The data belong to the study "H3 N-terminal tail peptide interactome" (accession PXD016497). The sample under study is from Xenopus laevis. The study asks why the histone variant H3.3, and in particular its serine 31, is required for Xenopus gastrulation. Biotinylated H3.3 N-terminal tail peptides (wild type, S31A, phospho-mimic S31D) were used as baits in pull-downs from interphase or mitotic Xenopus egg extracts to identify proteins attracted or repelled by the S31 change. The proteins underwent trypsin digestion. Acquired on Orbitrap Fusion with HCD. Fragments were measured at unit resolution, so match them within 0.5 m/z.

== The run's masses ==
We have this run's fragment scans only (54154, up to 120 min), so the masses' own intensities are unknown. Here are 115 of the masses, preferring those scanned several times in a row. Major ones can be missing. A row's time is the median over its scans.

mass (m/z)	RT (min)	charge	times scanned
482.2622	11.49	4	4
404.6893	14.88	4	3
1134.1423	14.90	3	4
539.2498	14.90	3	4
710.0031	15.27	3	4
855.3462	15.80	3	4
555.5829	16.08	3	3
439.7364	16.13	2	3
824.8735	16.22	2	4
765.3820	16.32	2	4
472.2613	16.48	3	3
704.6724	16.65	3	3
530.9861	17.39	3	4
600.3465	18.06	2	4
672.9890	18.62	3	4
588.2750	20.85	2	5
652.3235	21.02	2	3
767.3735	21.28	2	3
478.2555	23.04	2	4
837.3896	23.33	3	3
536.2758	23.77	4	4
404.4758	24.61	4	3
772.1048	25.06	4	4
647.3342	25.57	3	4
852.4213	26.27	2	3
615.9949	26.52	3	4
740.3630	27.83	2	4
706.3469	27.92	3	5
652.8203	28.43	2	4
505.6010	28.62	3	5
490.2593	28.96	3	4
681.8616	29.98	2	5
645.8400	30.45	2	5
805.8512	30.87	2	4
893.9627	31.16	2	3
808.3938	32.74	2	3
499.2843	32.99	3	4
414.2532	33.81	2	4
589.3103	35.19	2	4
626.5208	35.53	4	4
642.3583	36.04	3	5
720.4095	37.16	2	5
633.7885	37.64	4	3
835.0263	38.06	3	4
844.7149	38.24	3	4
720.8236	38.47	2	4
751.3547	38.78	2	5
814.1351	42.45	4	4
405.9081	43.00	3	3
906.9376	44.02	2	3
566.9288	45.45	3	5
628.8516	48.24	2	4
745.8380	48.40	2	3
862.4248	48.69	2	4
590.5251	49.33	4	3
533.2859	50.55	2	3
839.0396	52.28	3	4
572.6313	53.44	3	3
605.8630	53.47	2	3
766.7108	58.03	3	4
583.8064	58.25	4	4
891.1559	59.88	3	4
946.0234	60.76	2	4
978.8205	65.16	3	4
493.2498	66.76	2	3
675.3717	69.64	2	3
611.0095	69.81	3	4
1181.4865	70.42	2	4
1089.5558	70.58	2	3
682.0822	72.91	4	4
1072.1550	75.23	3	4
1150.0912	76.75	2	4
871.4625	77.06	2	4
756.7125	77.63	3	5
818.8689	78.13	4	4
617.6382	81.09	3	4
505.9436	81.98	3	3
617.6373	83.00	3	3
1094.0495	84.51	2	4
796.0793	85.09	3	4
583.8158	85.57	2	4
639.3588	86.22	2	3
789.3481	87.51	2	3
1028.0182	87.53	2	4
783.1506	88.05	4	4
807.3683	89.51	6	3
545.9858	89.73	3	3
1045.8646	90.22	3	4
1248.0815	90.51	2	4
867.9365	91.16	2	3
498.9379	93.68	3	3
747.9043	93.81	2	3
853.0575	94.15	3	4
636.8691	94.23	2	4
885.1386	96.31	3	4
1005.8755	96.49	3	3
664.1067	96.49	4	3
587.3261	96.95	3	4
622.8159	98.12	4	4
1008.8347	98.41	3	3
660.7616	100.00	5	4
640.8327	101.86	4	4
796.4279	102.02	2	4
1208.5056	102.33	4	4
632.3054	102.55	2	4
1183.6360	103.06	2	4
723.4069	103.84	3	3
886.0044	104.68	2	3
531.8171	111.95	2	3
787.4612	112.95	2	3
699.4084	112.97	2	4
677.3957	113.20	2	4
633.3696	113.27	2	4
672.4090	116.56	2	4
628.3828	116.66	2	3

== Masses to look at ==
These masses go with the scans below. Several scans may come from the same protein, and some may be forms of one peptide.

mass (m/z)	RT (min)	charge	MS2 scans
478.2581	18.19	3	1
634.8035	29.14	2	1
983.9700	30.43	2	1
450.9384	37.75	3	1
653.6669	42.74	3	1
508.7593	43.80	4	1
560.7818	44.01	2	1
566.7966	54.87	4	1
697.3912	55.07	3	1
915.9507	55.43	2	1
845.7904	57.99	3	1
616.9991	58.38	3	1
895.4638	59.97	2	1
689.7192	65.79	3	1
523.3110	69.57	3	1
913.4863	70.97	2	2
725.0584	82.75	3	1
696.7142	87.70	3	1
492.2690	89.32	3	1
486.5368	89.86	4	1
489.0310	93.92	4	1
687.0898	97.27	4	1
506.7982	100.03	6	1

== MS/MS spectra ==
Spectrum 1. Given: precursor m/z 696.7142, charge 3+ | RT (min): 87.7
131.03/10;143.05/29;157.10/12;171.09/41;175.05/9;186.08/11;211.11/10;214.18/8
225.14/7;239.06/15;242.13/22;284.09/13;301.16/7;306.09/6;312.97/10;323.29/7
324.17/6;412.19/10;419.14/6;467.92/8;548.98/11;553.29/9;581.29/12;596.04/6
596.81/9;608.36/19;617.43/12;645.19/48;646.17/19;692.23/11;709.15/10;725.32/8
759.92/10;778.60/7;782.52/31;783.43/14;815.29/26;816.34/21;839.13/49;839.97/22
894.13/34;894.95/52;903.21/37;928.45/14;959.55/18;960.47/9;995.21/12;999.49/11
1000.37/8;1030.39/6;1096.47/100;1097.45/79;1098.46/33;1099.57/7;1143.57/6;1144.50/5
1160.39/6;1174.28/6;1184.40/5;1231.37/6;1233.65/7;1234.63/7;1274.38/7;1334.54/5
Proposed peptide: VAIQLNDTHPALGIPELMR
Reliability: very high
Protein: Alpha-1,4 glucan phosphorylase (XELAEV_18041207mg, A0A974H5A8)
Ions assigned:
143.05: a2
171.09: b2
175.05: y1
284.09: b3
306.09: y2
323.29: y5 2+
412.19: b4
419.14: y3
548.98: y10 2+
581.29: b11 2+
608.36: y11-H2O 2+
617.43: y11 2+
645.19: y5
646.17: y5 isotope
725.32: y13 2+
782.52: y14 2+
815.29: y7
839.13: y15 2+
903.21: y16 2+
928.45: y8
959.55: y17 2+
995.21: y18 2+
999.49: y9
1000.37: y9 isotope
1096.47: y10
1097.45: y10 isotope
1160.39: b11
1233.65: y11
1234.63: y11 isotope
1334.54: y12

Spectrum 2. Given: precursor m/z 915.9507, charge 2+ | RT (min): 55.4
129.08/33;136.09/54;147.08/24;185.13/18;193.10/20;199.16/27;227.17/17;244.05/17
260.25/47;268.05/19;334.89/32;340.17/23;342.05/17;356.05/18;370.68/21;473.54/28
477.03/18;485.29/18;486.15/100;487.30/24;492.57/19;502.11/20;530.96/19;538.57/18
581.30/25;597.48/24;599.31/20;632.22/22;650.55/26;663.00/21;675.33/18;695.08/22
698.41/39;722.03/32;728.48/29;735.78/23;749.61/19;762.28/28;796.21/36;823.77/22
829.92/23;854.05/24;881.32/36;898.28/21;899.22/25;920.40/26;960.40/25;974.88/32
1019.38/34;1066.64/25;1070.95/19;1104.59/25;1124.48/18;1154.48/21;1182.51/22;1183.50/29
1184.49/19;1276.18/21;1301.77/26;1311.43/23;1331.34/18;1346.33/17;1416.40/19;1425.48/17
Proposed peptide: GYNANEYYEKLPELK
Reliability: very high
Protein: Alpha-1,4 glucan phosphorylase (XELAEV_18041207mg, A0A974H5A8)
Ions assigned:
129.08: y1-H2O
136.09: Y immonium
147.08: y1
193.10: a2
260.25: y2
334.89: b3
486.15: y4
487.30: y4 isotope
502.11: b5-H2O
581.30: y5-H2O
599.31: y5
632.22: b6-NH3
722.03: b12 2+
1019.38: y8
1182.51: y9
1311.43: y10
1425.48: y11 or b12-NH3

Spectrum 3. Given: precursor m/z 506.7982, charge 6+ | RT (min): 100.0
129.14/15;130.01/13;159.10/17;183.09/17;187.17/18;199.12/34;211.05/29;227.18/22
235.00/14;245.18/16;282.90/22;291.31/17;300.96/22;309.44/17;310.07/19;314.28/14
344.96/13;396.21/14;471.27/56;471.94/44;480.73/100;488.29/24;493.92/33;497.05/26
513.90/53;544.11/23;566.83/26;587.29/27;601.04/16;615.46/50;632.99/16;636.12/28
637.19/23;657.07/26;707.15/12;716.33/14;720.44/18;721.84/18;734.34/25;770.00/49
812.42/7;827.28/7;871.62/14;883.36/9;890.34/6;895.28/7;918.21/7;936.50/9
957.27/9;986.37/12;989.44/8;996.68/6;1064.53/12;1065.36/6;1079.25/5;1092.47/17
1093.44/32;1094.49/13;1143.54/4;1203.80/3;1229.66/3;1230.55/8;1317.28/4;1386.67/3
Proposed peptide: PELAVERVVVHPLVLLSVVDHFNRIGK
Reliability: high
Protein: a variant or close relative of 26S proteasome non-ATPase regulatory subunit 7 (psmd7.L, Q66IY6)
Ions assigned:
129.14: y1-H2O
159.10: y3 2+
199.12: a2
227.18: b2
480.73: b13 3+
493.92: y8 2+
513.90: b14 3+
587.29: y5
615.46: b11 2+
716.33: y6-H2O
720.44: b13 2+
734.34: y6
770.00: b14 2+
871.62: y7
883.36: b16 2+
986.37: y8
1064.53: a10
1092.47: b10
1229.66: b11

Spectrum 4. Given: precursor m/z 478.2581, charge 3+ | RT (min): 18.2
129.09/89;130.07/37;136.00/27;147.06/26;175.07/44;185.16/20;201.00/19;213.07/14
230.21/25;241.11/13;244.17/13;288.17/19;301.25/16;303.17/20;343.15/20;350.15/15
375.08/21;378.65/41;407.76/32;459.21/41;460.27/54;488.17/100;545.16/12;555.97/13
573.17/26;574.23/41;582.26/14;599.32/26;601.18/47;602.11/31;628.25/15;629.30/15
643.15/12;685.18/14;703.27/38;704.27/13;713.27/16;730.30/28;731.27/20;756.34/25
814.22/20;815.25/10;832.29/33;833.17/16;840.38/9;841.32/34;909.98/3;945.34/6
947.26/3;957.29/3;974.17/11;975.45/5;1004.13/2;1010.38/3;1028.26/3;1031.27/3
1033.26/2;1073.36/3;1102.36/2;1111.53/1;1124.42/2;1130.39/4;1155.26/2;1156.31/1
Proposed peptide: RMSLIEEDGVKR
Reliability: very high
Protein: Alpha-1,4 glucan phosphorylase (XELAEV_18041207mg, A0A974H5A8)
Ions assigned:
129.09: a1
175.07: y1
230.21: y4 2+
288.17: b2 or y5 2+
301.25: b5 2+
303.17: y2
343.15: y6-H2O 2+
375.08: b3
407.76: y7-H2O 2+
459.21: y4
488.17: b4
573.17: y10 2+
574.23: y5
601.18: b5
703.27: y6
704.27: y6 isotope
713.27: b6-NH3
730.30: b6
832.29: y7
833.17: y7 isotope
841.32: b7-H2O
945.34: y8
957.29: b8-NH3
1031.27: b9
1130.39: b10

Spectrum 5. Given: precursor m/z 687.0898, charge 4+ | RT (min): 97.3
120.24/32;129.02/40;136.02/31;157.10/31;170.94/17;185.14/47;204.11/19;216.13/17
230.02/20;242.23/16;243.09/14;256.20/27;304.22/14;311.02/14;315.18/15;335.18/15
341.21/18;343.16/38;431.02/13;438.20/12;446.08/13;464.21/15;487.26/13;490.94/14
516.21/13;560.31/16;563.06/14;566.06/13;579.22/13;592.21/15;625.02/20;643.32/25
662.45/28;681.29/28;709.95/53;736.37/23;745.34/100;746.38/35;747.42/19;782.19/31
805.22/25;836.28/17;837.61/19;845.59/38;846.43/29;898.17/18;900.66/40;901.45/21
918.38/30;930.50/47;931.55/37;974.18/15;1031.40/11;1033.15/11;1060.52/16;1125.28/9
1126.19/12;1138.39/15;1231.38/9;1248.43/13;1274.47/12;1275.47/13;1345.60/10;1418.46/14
Proposed peptide: VGFYVNTFQSIAGLEENFHKEMGK
Reliability: very high
Protein: Myc box-dependent-interacting protein 1 (bin1.S, A0A8J1LVQ7)
Ions assigned:
120.24: F immonium
129.02: a2 or y1-H2O
136.02: Y immonium
157.10: b2
204.11: y2
304.22: b3
335.18: y3
464.21: y4
560.31: y9 2+
592.21: y5
625.02: y10 2+
662.45: b6-H2O
681.29: y11 2+
709.95: y12 2+
736.37: y13-H2O 2+
745.34: y13 2+
845.59: y15 2+
974.18: y17-H2O 2+
1248.43: y10

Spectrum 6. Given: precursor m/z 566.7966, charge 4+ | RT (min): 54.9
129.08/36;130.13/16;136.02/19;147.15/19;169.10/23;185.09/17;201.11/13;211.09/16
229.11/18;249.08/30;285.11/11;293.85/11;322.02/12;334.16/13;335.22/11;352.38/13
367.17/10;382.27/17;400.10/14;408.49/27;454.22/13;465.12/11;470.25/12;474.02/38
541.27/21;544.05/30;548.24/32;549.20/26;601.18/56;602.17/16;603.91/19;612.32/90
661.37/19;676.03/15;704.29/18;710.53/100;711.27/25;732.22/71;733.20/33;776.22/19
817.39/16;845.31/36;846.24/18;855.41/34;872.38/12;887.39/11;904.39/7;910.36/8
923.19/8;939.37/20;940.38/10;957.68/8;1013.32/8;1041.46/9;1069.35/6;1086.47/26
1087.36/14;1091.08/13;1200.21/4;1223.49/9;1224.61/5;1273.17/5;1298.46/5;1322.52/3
Proposed peptide: ARPEFMLPVHFYGRVESTK
Reliability: very high
Protein: Alpha-1,4 glucan phosphorylase (XELAEV_18041207mg, A0A974H5A8)
Ions assigned:
129.08: y1-H2O
136.02: Y immonium
147.15: y1
211.09: b2-NH3
408.49: y10 3+
454.22: b4
470.25: y8 2+
474.02: y12 3+
544.05: y9 2+
601.18: b5
602.17: b5 isotope
612.32: y10 2+
704.29: a6
710.53: y12 2+
732.22: b6
733.20: b6 isotope
776.22: y7
845.31: b7
846.24: b7 isotope
939.37: y8
940.38: y8 isotope
1041.46: b9
1069.35: y9-NH3
1086.47: y9
1087.36: y9 isotope
1223.49: y10
1224.61: y10 isotope
1322.52: y11

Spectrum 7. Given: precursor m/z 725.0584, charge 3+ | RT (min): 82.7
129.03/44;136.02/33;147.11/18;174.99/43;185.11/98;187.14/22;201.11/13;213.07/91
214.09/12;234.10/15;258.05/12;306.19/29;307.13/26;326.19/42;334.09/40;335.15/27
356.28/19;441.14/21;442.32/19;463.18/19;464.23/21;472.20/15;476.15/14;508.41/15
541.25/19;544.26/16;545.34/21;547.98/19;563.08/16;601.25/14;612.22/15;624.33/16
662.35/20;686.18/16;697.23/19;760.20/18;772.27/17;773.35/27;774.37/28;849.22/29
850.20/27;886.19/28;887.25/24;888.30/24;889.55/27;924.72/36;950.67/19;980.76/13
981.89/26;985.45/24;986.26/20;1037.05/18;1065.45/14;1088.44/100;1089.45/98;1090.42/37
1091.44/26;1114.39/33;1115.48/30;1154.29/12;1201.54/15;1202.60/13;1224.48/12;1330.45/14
Proposed peptide: VLIVSDESELPYMRPPLSK
Reliability: very high
Protein: Apoptosis-inducing factor 1, mitochondrial (aifm1.L, A0A1L8F6P6)
Ions assigned:
129.03: y1-H2O
136.02: Y immonium
147.11: y1
185.11: a2
213.07: b2
234.10: y2
326.19: b3
541.25: y5
601.25: y10 2+
697.23: y6
774.37: y13 2+
924.72: y16 2+
1088.44: y9
1201.54: y10
1202.60: y10 isotope

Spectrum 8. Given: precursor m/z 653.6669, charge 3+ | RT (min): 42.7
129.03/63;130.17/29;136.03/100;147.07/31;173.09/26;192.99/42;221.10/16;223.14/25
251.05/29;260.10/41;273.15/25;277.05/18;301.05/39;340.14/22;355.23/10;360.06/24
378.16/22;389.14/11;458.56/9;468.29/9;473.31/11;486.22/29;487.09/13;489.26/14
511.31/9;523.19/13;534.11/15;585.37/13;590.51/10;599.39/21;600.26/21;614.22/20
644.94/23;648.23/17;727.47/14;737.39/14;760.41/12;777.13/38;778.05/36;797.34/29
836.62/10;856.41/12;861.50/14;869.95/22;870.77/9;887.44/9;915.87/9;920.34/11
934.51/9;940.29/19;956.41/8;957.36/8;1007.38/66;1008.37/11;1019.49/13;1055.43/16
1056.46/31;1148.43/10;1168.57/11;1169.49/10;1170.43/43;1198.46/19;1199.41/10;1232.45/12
Relative to scan 2, the neutral mass is about 128.09 Da heavier. Recurring here: that scan's y1, y2, y4, y5 and y8.
Proposed peptide: KGYNANEYYEKLPELK
Reliability: very high
Protein: Alpha-1,4 glucan phosphorylase (XELAEV_18041207mg, A0A974H5A8)
Ions assigned:
129.03: y1-H2O
136.03: Y immonium
147.07: y1
260.10: y2
389.14: y3
486.22: y4
487.09: y4 isotope
534.11: b5
599.39: y5
648.23: b6
727.47: y6
737.39: b12 2+
856.41: y7
887.44: y14 2+
915.87: y15 2+
940.29: b8
1019.49: y8
1232.45: b10

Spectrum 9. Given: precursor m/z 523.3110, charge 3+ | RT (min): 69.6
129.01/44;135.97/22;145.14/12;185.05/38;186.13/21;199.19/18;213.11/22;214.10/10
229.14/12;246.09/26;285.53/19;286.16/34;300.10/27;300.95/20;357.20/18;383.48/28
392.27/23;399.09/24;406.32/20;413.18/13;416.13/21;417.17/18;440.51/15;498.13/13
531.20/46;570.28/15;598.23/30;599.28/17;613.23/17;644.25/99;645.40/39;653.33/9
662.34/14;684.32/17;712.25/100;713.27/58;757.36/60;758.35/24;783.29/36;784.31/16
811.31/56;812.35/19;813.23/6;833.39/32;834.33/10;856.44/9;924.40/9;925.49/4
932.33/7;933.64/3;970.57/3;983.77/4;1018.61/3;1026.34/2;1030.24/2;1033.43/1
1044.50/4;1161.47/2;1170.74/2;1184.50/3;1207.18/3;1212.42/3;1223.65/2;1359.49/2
Proposed peptide: VGREGVNVLLDAVVK
Reliability: very high
Protein: Apoptosis-inducing factor 1, mitochondrial (aifm1.L, A0A1L8F6P6)
Ions assigned:
129.01: a2 or y1-H2O
229.14: y2-NH3
246.09: y2
300.10: b6 2+
399.09: y4-NH3
406.32: b8 2+
416.13: y4
531.20: y5
570.28: a6
598.23: b6
644.25: y6
645.40: y6 isotope
653.33: b13-NH3 2+ or b13-H2O 2+
662.34: b13 2+
712.25: b7
713.27: b7 isotope
757.36: y7
758.35: y7 isotope
811.31: b8
812.35: b8 isotope
856.44: y8
924.40: b9
925.49: b9 isotope
970.57: y9
1223.65: b12

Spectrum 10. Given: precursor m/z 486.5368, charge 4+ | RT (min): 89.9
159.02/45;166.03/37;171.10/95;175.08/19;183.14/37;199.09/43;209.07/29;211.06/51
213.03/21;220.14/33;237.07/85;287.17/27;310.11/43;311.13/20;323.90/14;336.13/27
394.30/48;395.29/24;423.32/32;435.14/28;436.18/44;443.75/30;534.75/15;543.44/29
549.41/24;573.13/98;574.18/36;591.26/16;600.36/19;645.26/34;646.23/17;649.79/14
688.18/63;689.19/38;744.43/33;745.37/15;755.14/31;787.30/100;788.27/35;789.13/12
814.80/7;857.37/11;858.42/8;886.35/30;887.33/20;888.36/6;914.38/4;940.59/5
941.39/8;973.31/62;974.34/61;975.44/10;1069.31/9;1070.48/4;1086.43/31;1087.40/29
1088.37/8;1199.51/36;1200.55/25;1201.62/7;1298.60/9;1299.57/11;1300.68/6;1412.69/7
Proposed peptide: VVVHPLVLLSVVDHFNR
Reliability: very high
Protein: 26S proteasome non-ATPase regulatory subunit 7 (psmd7.L, Q66IY6)
Ions assigned:
171.10: a2
175.08: y1
199.09: b2
287.17: y4 2+
394.30: y6 2+
435.14: b4
436.18: y3
443.75: y7 2+
534.75: y9-H2O 2+
549.41: y14 3+
573.13: y4
574.18: y4 isotope
591.26: y10-H2O 2+
600.36: y10 2+
645.26: b6
646.23: b6 isotope
649.79: y11 2+
688.18: y5
744.43: b7
745.37: b7 isotope
755.14: y13 2+
787.30: y6
788.27: y6 isotope
857.37: b8
886.35: y7
887.33: y7 isotope
914.38: y16-NH3 2+
973.31: y8
1086.43: y9
1199.51: y10
1200.55: y10 isotope
1298.60: y11

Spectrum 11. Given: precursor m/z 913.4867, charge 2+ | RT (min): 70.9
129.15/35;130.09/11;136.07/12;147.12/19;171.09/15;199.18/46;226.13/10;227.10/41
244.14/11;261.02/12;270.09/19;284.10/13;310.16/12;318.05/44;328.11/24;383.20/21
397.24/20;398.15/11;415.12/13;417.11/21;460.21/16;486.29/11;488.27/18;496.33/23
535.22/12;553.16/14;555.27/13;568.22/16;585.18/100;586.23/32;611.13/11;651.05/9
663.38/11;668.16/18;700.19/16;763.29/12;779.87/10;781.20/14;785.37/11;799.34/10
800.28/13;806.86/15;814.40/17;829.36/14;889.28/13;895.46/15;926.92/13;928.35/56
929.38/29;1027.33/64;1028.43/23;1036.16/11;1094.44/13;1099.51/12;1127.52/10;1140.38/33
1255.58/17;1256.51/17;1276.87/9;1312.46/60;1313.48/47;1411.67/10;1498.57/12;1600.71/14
Proposed peptide: LITSVGDIVNNDPAVGNK
Reliability: very high
Protein: a variant or close relative of Alpha-1,4 glucan phosphorylase (XELAEV_18041207mg, A0A974H5A8)
Ions assigned:
129.15: y1-H2O
147.12: y1
199.18: a2
227.10: b2
261.02: y2
310.16: b3-H2O
318.05: y3
328.11: b3
397.24: b4-H2O
415.12: b4
417.11: y4
486.29: a5
488.27: y5
496.33: b5-H2O
553.16: b6-H2O
568.22: y6-NH3
585.18: y6
586.23: y6 isotope
668.16: b7-H2O
700.19: y7
781.20: b8-H2O
799.34: b8
800.28: y16 2+
814.40: y8
928.35: y9
929.38: y9 isotope
1027.33: y10
1028.43: y10 isotope
1140.38: y11
1255.58: y12
1256.51: y12 isotope
1312.46: y13
1313.48: y13 isotope
1411.67: y14
1498.57: y15

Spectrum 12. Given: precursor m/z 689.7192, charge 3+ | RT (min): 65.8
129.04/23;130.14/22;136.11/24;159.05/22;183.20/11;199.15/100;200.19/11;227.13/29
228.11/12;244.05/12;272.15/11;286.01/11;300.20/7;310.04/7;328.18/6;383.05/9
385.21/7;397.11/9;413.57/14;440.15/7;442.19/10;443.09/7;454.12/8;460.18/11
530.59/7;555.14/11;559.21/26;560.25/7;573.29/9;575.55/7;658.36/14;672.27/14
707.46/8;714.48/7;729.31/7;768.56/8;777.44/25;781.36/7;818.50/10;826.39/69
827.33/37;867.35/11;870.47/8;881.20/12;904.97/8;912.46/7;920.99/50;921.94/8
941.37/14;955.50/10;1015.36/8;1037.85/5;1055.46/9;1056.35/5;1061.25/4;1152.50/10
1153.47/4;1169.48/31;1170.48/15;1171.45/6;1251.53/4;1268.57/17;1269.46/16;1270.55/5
Compared with scan 11, this peptide measures about 241.18 Da heavier. Shared peaks include that scan's b2 and b3. Shifted by that mass: scan 11's y3 to 559.21 (y5 here), y4 to 658.36 (y6 here), y5 to 729.31 (y7 here), y6 to 826.39 (y8 here), y7 to 941.37 (y9 here).
Proposed peptide: LITSVGDIVNNDPAVGNKLK
Reliability: very high
Protein: a variant or close relative of Alpha-1,4 glucan phosphorylase (XELAEV_18041207mg, A0A974H5A8)
Ions assigned:
129.04: y1-H2O
199.15: a2
227.13: b2
300.20: a3
310.04: b3-H2O
328.18: b3
397.11: b4-H2O
413.57: y8 2+
559.21: y5
560.25: y5 isotope
658.36: y6
729.31: y7
777.44: y15 2+
781.36: b8-H2O
826.39: y8
827.33: y8 isotope
870.47: y17 2+
920.99: y18 2+
941.37: y9
1055.46: y10
1056.35: y10 isotope
1152.50: y11-NH3
1153.47: y11-NH3 isotope
1169.48: y11
1170.48: y11 isotope
1251.53: y12-NH3
1268.57: y12
1269.46: y12 isotope

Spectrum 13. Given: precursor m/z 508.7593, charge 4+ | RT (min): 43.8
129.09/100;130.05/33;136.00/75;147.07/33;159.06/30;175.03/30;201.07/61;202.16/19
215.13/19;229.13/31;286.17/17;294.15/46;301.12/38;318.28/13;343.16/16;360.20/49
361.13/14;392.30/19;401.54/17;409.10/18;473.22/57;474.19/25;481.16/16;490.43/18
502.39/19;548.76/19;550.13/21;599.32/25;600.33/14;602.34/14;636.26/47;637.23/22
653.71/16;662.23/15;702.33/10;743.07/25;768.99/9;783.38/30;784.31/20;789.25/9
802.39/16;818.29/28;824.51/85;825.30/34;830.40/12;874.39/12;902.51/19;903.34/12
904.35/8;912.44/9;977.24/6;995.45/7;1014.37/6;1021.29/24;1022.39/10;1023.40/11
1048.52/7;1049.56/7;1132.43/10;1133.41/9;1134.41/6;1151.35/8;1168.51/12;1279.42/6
Proposed peptide: VEGVYARDETEFYLGKR
Reliability: very high
Protein: a variant or close relative of Large ribosomal subunit protein eL33 (rpl35a, P02434)
Ions assigned:
136.00: Y immonium
175.03: y1
201.07: a2
229.13: b2
286.17: b3 or y2-NH3
343.16: y3-NH3
360.20: y3
361.13: y3 isotope
392.30: y6 2+
473.22: y4
474.19: y4 isotope
550.13: y13 3+
636.26: y5
637.23: y5 isotope
743.07: y12 2+
783.38: y6
824.51: y13 2+
874.39: y14 2+
902.51: y15 2+
912.44: y7
995.45: y8-H2O

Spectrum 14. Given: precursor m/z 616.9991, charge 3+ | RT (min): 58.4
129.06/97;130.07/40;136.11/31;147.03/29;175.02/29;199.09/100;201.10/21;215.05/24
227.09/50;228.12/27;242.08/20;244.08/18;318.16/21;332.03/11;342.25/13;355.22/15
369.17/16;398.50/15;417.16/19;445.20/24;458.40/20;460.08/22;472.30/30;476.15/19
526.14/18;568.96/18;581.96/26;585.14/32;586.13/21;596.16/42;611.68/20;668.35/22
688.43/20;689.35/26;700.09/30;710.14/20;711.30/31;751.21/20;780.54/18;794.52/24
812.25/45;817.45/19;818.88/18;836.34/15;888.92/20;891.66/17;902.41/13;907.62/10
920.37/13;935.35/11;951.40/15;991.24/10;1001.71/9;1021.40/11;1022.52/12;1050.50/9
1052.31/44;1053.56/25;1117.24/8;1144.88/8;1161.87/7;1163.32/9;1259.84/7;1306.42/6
Proposed peptide: LITSVGDIVNHDPAVGNK
Reliability: very high
Protein: Alpha-1,4 glucan phosphorylase (XELAEV_18041207mg, A0A974H5A8)
Ions assigned:
129.06: y1-H2O
147.03: y1
199.09: a2
227.09: b2
244.08: y2-NH3
318.16: y3
417.16: y4
476.15: y9 2+
526.14: y10 2+
585.14: y6
668.35: y13 2+ or b7-H2O
700.09: y7
812.25: y16 2+
951.40: y9
1050.50: y10

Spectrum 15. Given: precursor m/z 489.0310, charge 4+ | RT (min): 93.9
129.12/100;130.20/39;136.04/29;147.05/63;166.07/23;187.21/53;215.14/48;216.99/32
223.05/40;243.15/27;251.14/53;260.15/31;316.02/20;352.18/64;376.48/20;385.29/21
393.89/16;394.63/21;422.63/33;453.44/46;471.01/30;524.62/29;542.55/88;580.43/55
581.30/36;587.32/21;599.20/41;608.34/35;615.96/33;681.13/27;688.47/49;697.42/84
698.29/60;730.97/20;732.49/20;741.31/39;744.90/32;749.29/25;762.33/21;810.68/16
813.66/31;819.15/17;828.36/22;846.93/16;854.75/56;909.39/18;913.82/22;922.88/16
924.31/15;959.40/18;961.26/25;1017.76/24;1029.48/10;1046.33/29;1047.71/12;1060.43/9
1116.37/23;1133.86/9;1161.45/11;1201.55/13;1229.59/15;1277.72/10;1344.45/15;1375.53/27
Proposed peptide: ITLHITDLSDLTRDVLK
Reliability: very high
Protein: Zinc finger protein ZPR1 (zpr1.L, B1H1S5)
Ions assigned:
129.12: y1-H2O
147.05: y1
187.21: a2
215.14: b2
243.15: y2-NH3
260.15: y2
542.55: y14 3+
580.43: y10 2+
688.47: y12 2+
744.90: y13 2+
813.66: y14 2+
959.40: y8
1029.48: y9-NH3
1046.33: y9
1375.53: y12

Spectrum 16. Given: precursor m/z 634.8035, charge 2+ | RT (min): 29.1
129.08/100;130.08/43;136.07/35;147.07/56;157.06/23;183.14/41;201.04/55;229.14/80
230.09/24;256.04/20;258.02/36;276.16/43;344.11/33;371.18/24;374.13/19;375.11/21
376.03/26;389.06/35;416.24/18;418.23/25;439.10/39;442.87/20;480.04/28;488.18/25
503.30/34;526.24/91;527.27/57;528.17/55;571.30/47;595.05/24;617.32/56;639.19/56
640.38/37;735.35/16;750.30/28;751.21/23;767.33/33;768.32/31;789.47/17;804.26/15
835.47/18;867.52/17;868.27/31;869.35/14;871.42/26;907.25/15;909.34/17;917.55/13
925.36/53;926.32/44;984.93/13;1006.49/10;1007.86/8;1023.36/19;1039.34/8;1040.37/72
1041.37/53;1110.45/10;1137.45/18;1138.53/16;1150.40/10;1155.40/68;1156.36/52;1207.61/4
Proposed peptide: LDDGTQISYEK
Reliability: very high
Protein: Apoptosis-inducing factor 1, mitochondrial (aifm1.L, A0A1L8F6P6)
Ions assigned:
129.08: y1-H2O
136.07: Y immonium
147.07: y1
201.04: a2
229.14: b2
276.16: y2
344.11: b3
439.10: y3
526.24: y4
639.19: y5
750.30: y6-NH3
767.33: y6
868.27: y7
869.35: y7 isotope
925.36: y8
1023.36: y9-NH3
1040.37: y9
1041.37: y9 isotope
1137.45: y10-H2O
1155.40: y10
1156.36: y10 isotope

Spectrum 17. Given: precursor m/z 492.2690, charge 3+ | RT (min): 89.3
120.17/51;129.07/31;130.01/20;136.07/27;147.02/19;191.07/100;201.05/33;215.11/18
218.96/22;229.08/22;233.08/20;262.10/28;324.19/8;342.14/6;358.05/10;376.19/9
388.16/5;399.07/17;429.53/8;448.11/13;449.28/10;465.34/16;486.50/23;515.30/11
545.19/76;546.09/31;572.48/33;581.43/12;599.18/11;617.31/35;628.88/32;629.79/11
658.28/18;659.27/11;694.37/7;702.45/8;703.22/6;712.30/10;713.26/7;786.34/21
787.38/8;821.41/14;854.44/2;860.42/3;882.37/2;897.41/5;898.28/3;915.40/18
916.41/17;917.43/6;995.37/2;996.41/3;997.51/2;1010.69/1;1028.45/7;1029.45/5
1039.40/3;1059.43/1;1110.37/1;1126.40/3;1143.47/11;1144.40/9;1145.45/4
Proposed peptide: AFLDIEKLPWDK
Reliability: very high
Protein: Alpha-1,4 glucan phosphorylase (XELAEV_18041207mg, A0A974H5A8)
Ions assigned:
120.17: F immonium
129.07: y1-H2O
147.02: y1
191.07: a2
201.05: b2-H2O
218.96: b2
262.10: y2
448.11: y3
486.50: parent-H2O 3+
545.19: y4
546.09: y4 isotope
572.48: y9 2+
628.88: y10 2+
658.28: y5
702.45: y11 2+
786.34: y6
787.38: y6 isotope
897.41: y7-H2O
898.28: y7-H2O isotope
915.40: y7
1028.45: y8
1029.45: y8 isotope
1143.47: y9
1144.40: y9 isotope

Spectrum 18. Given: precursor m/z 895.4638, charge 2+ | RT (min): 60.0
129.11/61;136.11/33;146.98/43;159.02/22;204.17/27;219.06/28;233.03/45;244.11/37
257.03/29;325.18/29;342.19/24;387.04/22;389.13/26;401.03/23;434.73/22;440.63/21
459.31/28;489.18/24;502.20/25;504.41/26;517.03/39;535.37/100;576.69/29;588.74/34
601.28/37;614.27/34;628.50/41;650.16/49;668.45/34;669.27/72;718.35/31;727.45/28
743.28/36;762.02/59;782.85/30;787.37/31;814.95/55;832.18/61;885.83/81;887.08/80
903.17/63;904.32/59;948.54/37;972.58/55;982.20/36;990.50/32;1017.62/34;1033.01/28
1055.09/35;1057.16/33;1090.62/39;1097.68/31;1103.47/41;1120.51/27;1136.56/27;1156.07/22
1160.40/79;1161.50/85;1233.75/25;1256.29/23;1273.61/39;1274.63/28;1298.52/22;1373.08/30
Proposed peptide: FLQGAIGSLAGGGSGQGGAGK
Reliability: very high
Protein: EF-hand domain-containing protein (XELAEV_18004195mg, A0A974BS42)
Ions assigned:
146.98: y1
204.17: y2
233.03: a2
257.03: y3-H2O
389.13: y5 or b3
489.18: a5
517.03: y6 or b5
669.27: b7-H2O
718.35: y9
832.18: y11
903.17: y12
1103.47: y14
1160.40: y15
1273.61: y16
1274.63: y16 isotope

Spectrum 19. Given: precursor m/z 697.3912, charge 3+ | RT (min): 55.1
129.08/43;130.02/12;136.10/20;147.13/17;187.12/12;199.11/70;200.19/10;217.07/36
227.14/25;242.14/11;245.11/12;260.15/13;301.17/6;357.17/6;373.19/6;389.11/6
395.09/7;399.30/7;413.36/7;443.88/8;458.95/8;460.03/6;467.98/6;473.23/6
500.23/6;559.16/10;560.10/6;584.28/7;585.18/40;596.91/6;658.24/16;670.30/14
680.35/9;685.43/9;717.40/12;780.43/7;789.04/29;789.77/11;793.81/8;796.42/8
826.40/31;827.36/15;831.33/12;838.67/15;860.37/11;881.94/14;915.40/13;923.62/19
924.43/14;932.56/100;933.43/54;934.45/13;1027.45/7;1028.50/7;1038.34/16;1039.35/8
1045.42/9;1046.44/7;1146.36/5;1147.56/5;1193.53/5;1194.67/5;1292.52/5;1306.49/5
Relative to scan 14, this peptide measures about 241.18 Da heavier. Shared peaks include that scan's b2 and y1. Moved by the same mass, divided by the ion's charge: that scan's y3 to 559.16 (y5 here), y4 to 658.24 (y6 here), y6 to 826.40 (y8 here), y9 2+ to 596.91 (y11 2+ here), y16 2+ to 932.56 (y18 2+ here).
Proposed peptide: LITSVGDIVNHDPAVGNKLK
Reliability: very high
Protein: Alpha-1,4 glucan phosphorylase (XELAEV_18041207mg, A0A974H5A8)
Ions assigned:
129.08: y1-H2O
147.13: y1
199.11: a2
227.14: b2
242.14: y2-H2O
260.15: y2
559.16: y5
596.91: y11 2+
658.24: y6
789.04: y15 2+
826.40: y8
827.36: y8 isotope
838.67: y16 2+
881.94: y17 2+
923.62: y18-H2O 2+ or y9-H2O
932.56: y18 2+

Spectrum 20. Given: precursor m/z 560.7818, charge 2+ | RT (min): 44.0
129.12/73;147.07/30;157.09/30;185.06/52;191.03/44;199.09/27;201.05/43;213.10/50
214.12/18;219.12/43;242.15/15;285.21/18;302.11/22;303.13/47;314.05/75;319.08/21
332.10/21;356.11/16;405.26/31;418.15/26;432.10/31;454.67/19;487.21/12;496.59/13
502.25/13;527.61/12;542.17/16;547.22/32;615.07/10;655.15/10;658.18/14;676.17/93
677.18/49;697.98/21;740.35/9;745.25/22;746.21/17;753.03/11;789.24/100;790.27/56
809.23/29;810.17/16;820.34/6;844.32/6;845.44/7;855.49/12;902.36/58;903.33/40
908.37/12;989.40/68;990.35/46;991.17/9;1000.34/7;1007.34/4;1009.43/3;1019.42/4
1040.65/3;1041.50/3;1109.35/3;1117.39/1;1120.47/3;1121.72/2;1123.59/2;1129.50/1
Proposed peptide: MSLIEEDGVK
Reliability: very high
Protein: Alpha-1,4 glucan phosphorylase (XELAEV_18041207mg, A0A974H5A8)
Ions assigned:
129.12: y1-H2O
147.07: y1
191.03: a2
201.05: b2-H2O
219.12: b2
285.21: y3-H2O
303.13: y3
314.05: b3-H2O
332.10: b3
418.15: y4
547.22: y5
658.18: y6-H2O
676.17: y6
677.18: y6 isotope
789.24: y7
790.27: y7 isotope
902.36: y8
903.33: y8 isotope
989.40: y9
990.35: y9 isotope

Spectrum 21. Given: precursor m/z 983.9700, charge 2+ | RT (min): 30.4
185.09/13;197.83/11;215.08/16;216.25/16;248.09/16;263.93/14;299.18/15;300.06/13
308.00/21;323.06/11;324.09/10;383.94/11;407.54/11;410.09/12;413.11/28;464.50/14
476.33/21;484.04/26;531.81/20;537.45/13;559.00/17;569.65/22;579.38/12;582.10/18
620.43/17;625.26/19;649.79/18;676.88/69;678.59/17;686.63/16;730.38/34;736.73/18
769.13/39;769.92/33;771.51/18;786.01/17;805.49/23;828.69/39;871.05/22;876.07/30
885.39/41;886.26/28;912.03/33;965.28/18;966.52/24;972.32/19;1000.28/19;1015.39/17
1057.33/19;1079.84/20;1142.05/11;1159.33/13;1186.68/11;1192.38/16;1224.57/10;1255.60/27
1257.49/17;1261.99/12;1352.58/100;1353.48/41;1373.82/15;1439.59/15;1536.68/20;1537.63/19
Proposed peptide: TNTNPSPPASDGPPAVSETK
Reliability: very high
Protein: Myc box-dependent-interacting protein 1 (bin1.S, A0A8J1LVQ7)
Ions assigned:
248.09: y2
413.11: b4-H2O
676.88: y14 2+
769.13: y16 2+
885.39: y9
886.26: y9 isotope
1000.28: y10
1255.60: y13
1352.58: y14
1353.48: y14 isotope
1439.59: y15
1536.68: y16
1537.63: y16 isotope

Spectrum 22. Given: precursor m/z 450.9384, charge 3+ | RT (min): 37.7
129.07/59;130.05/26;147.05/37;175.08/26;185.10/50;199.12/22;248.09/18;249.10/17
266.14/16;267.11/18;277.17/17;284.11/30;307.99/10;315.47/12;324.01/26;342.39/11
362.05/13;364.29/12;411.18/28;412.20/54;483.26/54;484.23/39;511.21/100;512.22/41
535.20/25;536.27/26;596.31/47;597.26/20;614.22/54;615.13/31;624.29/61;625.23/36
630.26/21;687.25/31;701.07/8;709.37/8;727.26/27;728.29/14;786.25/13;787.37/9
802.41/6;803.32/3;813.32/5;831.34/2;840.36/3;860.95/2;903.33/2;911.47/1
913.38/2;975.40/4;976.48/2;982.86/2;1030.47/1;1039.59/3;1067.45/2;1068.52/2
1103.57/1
Proposed peptide: RVVGVLLGSWHK
Reliability: very high
Protein: 26S proteasome non-ATPase regulatory subunit 7 (psmd7.L, Q66IY6)
Ions assigned:
129.07: a1 or y1-H2O
147.05: y1
266.14: y2-H2O
267.11: y2-NH3
284.11: y2
364.29: y6 2+
412.20: b4
483.26: a5
511.21: b5
512.22: b5 isotope
614.22: y5
624.29: b6
727.26: y6
728.29: y6 isotope
840.36: y7
1039.59: a10

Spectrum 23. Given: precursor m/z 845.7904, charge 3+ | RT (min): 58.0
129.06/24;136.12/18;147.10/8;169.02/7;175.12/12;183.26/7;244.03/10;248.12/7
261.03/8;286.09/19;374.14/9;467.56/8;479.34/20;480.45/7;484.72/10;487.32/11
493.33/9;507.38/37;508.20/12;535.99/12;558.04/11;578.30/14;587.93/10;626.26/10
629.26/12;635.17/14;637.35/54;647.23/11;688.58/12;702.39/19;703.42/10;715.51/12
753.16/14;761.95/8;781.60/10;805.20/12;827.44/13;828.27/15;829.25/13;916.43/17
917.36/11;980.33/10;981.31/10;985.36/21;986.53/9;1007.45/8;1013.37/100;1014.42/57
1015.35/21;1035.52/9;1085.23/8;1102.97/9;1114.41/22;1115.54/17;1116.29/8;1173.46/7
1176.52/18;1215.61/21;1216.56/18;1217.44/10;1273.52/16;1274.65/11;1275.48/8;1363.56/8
Proposed peptide: VLRKEPYVSTFTTPSDNLLAQR
Reliability: very high
Protein: Aurora kinase B-A (aurkb-a, Q6DE08)
Ions assigned:
136.12: Y immonium
175.12: y1
244.03: y4 2+
286.09: y2-NH3
374.14: y3
487.32: y4
493.33: b8 2+
507.38: y9 2+
626.26: b5
702.39: b12-H2O 2+
761.95: b13 2+
916.43: y8
917.36: y8 isotope
985.36: b8
986.53: b8 isotope
1013.37: y9
1014.42: y9 isotope
1114.41: y10
1115.54: y10 isotope
1173.46: b10
1215.61: y11
1216.56: y11 isotope

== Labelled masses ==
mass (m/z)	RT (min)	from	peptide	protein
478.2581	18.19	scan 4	RMSLIEEDGVKR	Alpha-1,4 glucan phosphorylase (A0A974H5A8)
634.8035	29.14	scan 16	LDDGTQISYEK	aifm1.L
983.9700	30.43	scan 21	TNTNPSPPASDGPPAVSETK	bin1.S
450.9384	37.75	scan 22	RVVGVLLGSWHK	psmd7.L
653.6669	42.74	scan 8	KGYNANEYYEKLPELK	Alpha-1,4 glucan phosphorylase (A0A974H5A8)
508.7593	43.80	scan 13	VEGVYARDETEFYLGKR	a variant or close relative of rpl35a
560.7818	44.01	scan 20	MSLIEEDGVK	Alpha-1,4 glucan phosphorylase (A0A974H5A8)
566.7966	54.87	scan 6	ARPEFMLPVHFYGRVESTK	Alpha-1,4 glucan phosphorylase (A0A974H5A8)
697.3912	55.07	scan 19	LITSVGDIVNHDPAVGNKLK	Alpha-1,4 glucan phosphorylase (A0A974H5A8)
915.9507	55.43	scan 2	GYNANEYYEKLPELK	Alpha-1,4 glucan phosphorylase (A0A974H5A8)
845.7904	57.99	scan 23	VLRKEPYVSTFTTPSDNLLAQR	aurkb-a
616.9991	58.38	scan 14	LITSVGDIVNHDPAVGNK	Alpha-1,4 glucan phosphorylase (A0A974H5A8)
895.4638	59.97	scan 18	FLQGAIGSLAGGGSGQGGAGK	EF-hand domain-containing protein (A0A974BS42)
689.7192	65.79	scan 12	LITSVGDIVNNDPAVGNKLK	a variant or close relative of Alpha-1,4 glucan phosphorylase (A0A974H5A8)
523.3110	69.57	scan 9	VGREGVNVLLDAVVK	aifm1.L
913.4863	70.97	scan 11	LITSVGDIVNNDPAVGNK	a variant or close relative of Alpha-1,4 glucan phosphorylase (A0A974H5A8)
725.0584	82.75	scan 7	VLIVSDESELPYMRPPLSK	aifm1.L
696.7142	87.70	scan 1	VAIQLNDTHPALGIPELMR	Alpha-1,4 glucan phosphorylase (A0A974H5A8)
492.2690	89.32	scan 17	AFLDIEKLPWDK	Alpha-1,4 glucan phosphorylase (A0A974H5A8)
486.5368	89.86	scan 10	VVVHPLVLLSVVDHFNR	psmd7.L
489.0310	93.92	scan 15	ITLHITDLSDLTRDVLK	zpr1.L
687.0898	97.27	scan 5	VGFYVNTFQSIAGLEENFHKEMGK	bin1.S
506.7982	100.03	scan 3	PELAVERVVVHPLVLLSVVDHFNRIGK	a variant or close relative of psmd7.L

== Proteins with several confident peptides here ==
- Scans 1, 2, 4, 6, 8, 11, 12, 14, 17, 19 and 20: 11 peptides of Alpha-1,4 glucan phosphorylase (XELAEV_18041207mg, A0A974H5A8) or of its close relatives.
- Scans 3, 10 and 22: 3 peptides of 26S proteasome non-ATPase regulatory subunit 7 (psmd7.L, Q66IY6) or of its close relatives.
- Scans 5 and 21: 2 peptides of Myc box-dependent-interacting protein 1 (bin1.S, A0A8J1LVQ7). These scans cover residues 234-257 and 318-337 of its 623 residues.
- Scans 7, 9 and 16: 3 peptides of Apoptosis-inducing factor 1, mitochondrial (aifm1.L, A0A1L8F6P6). These scans cover residues 182-200, 268-278 and 379-393 of its 637 residues.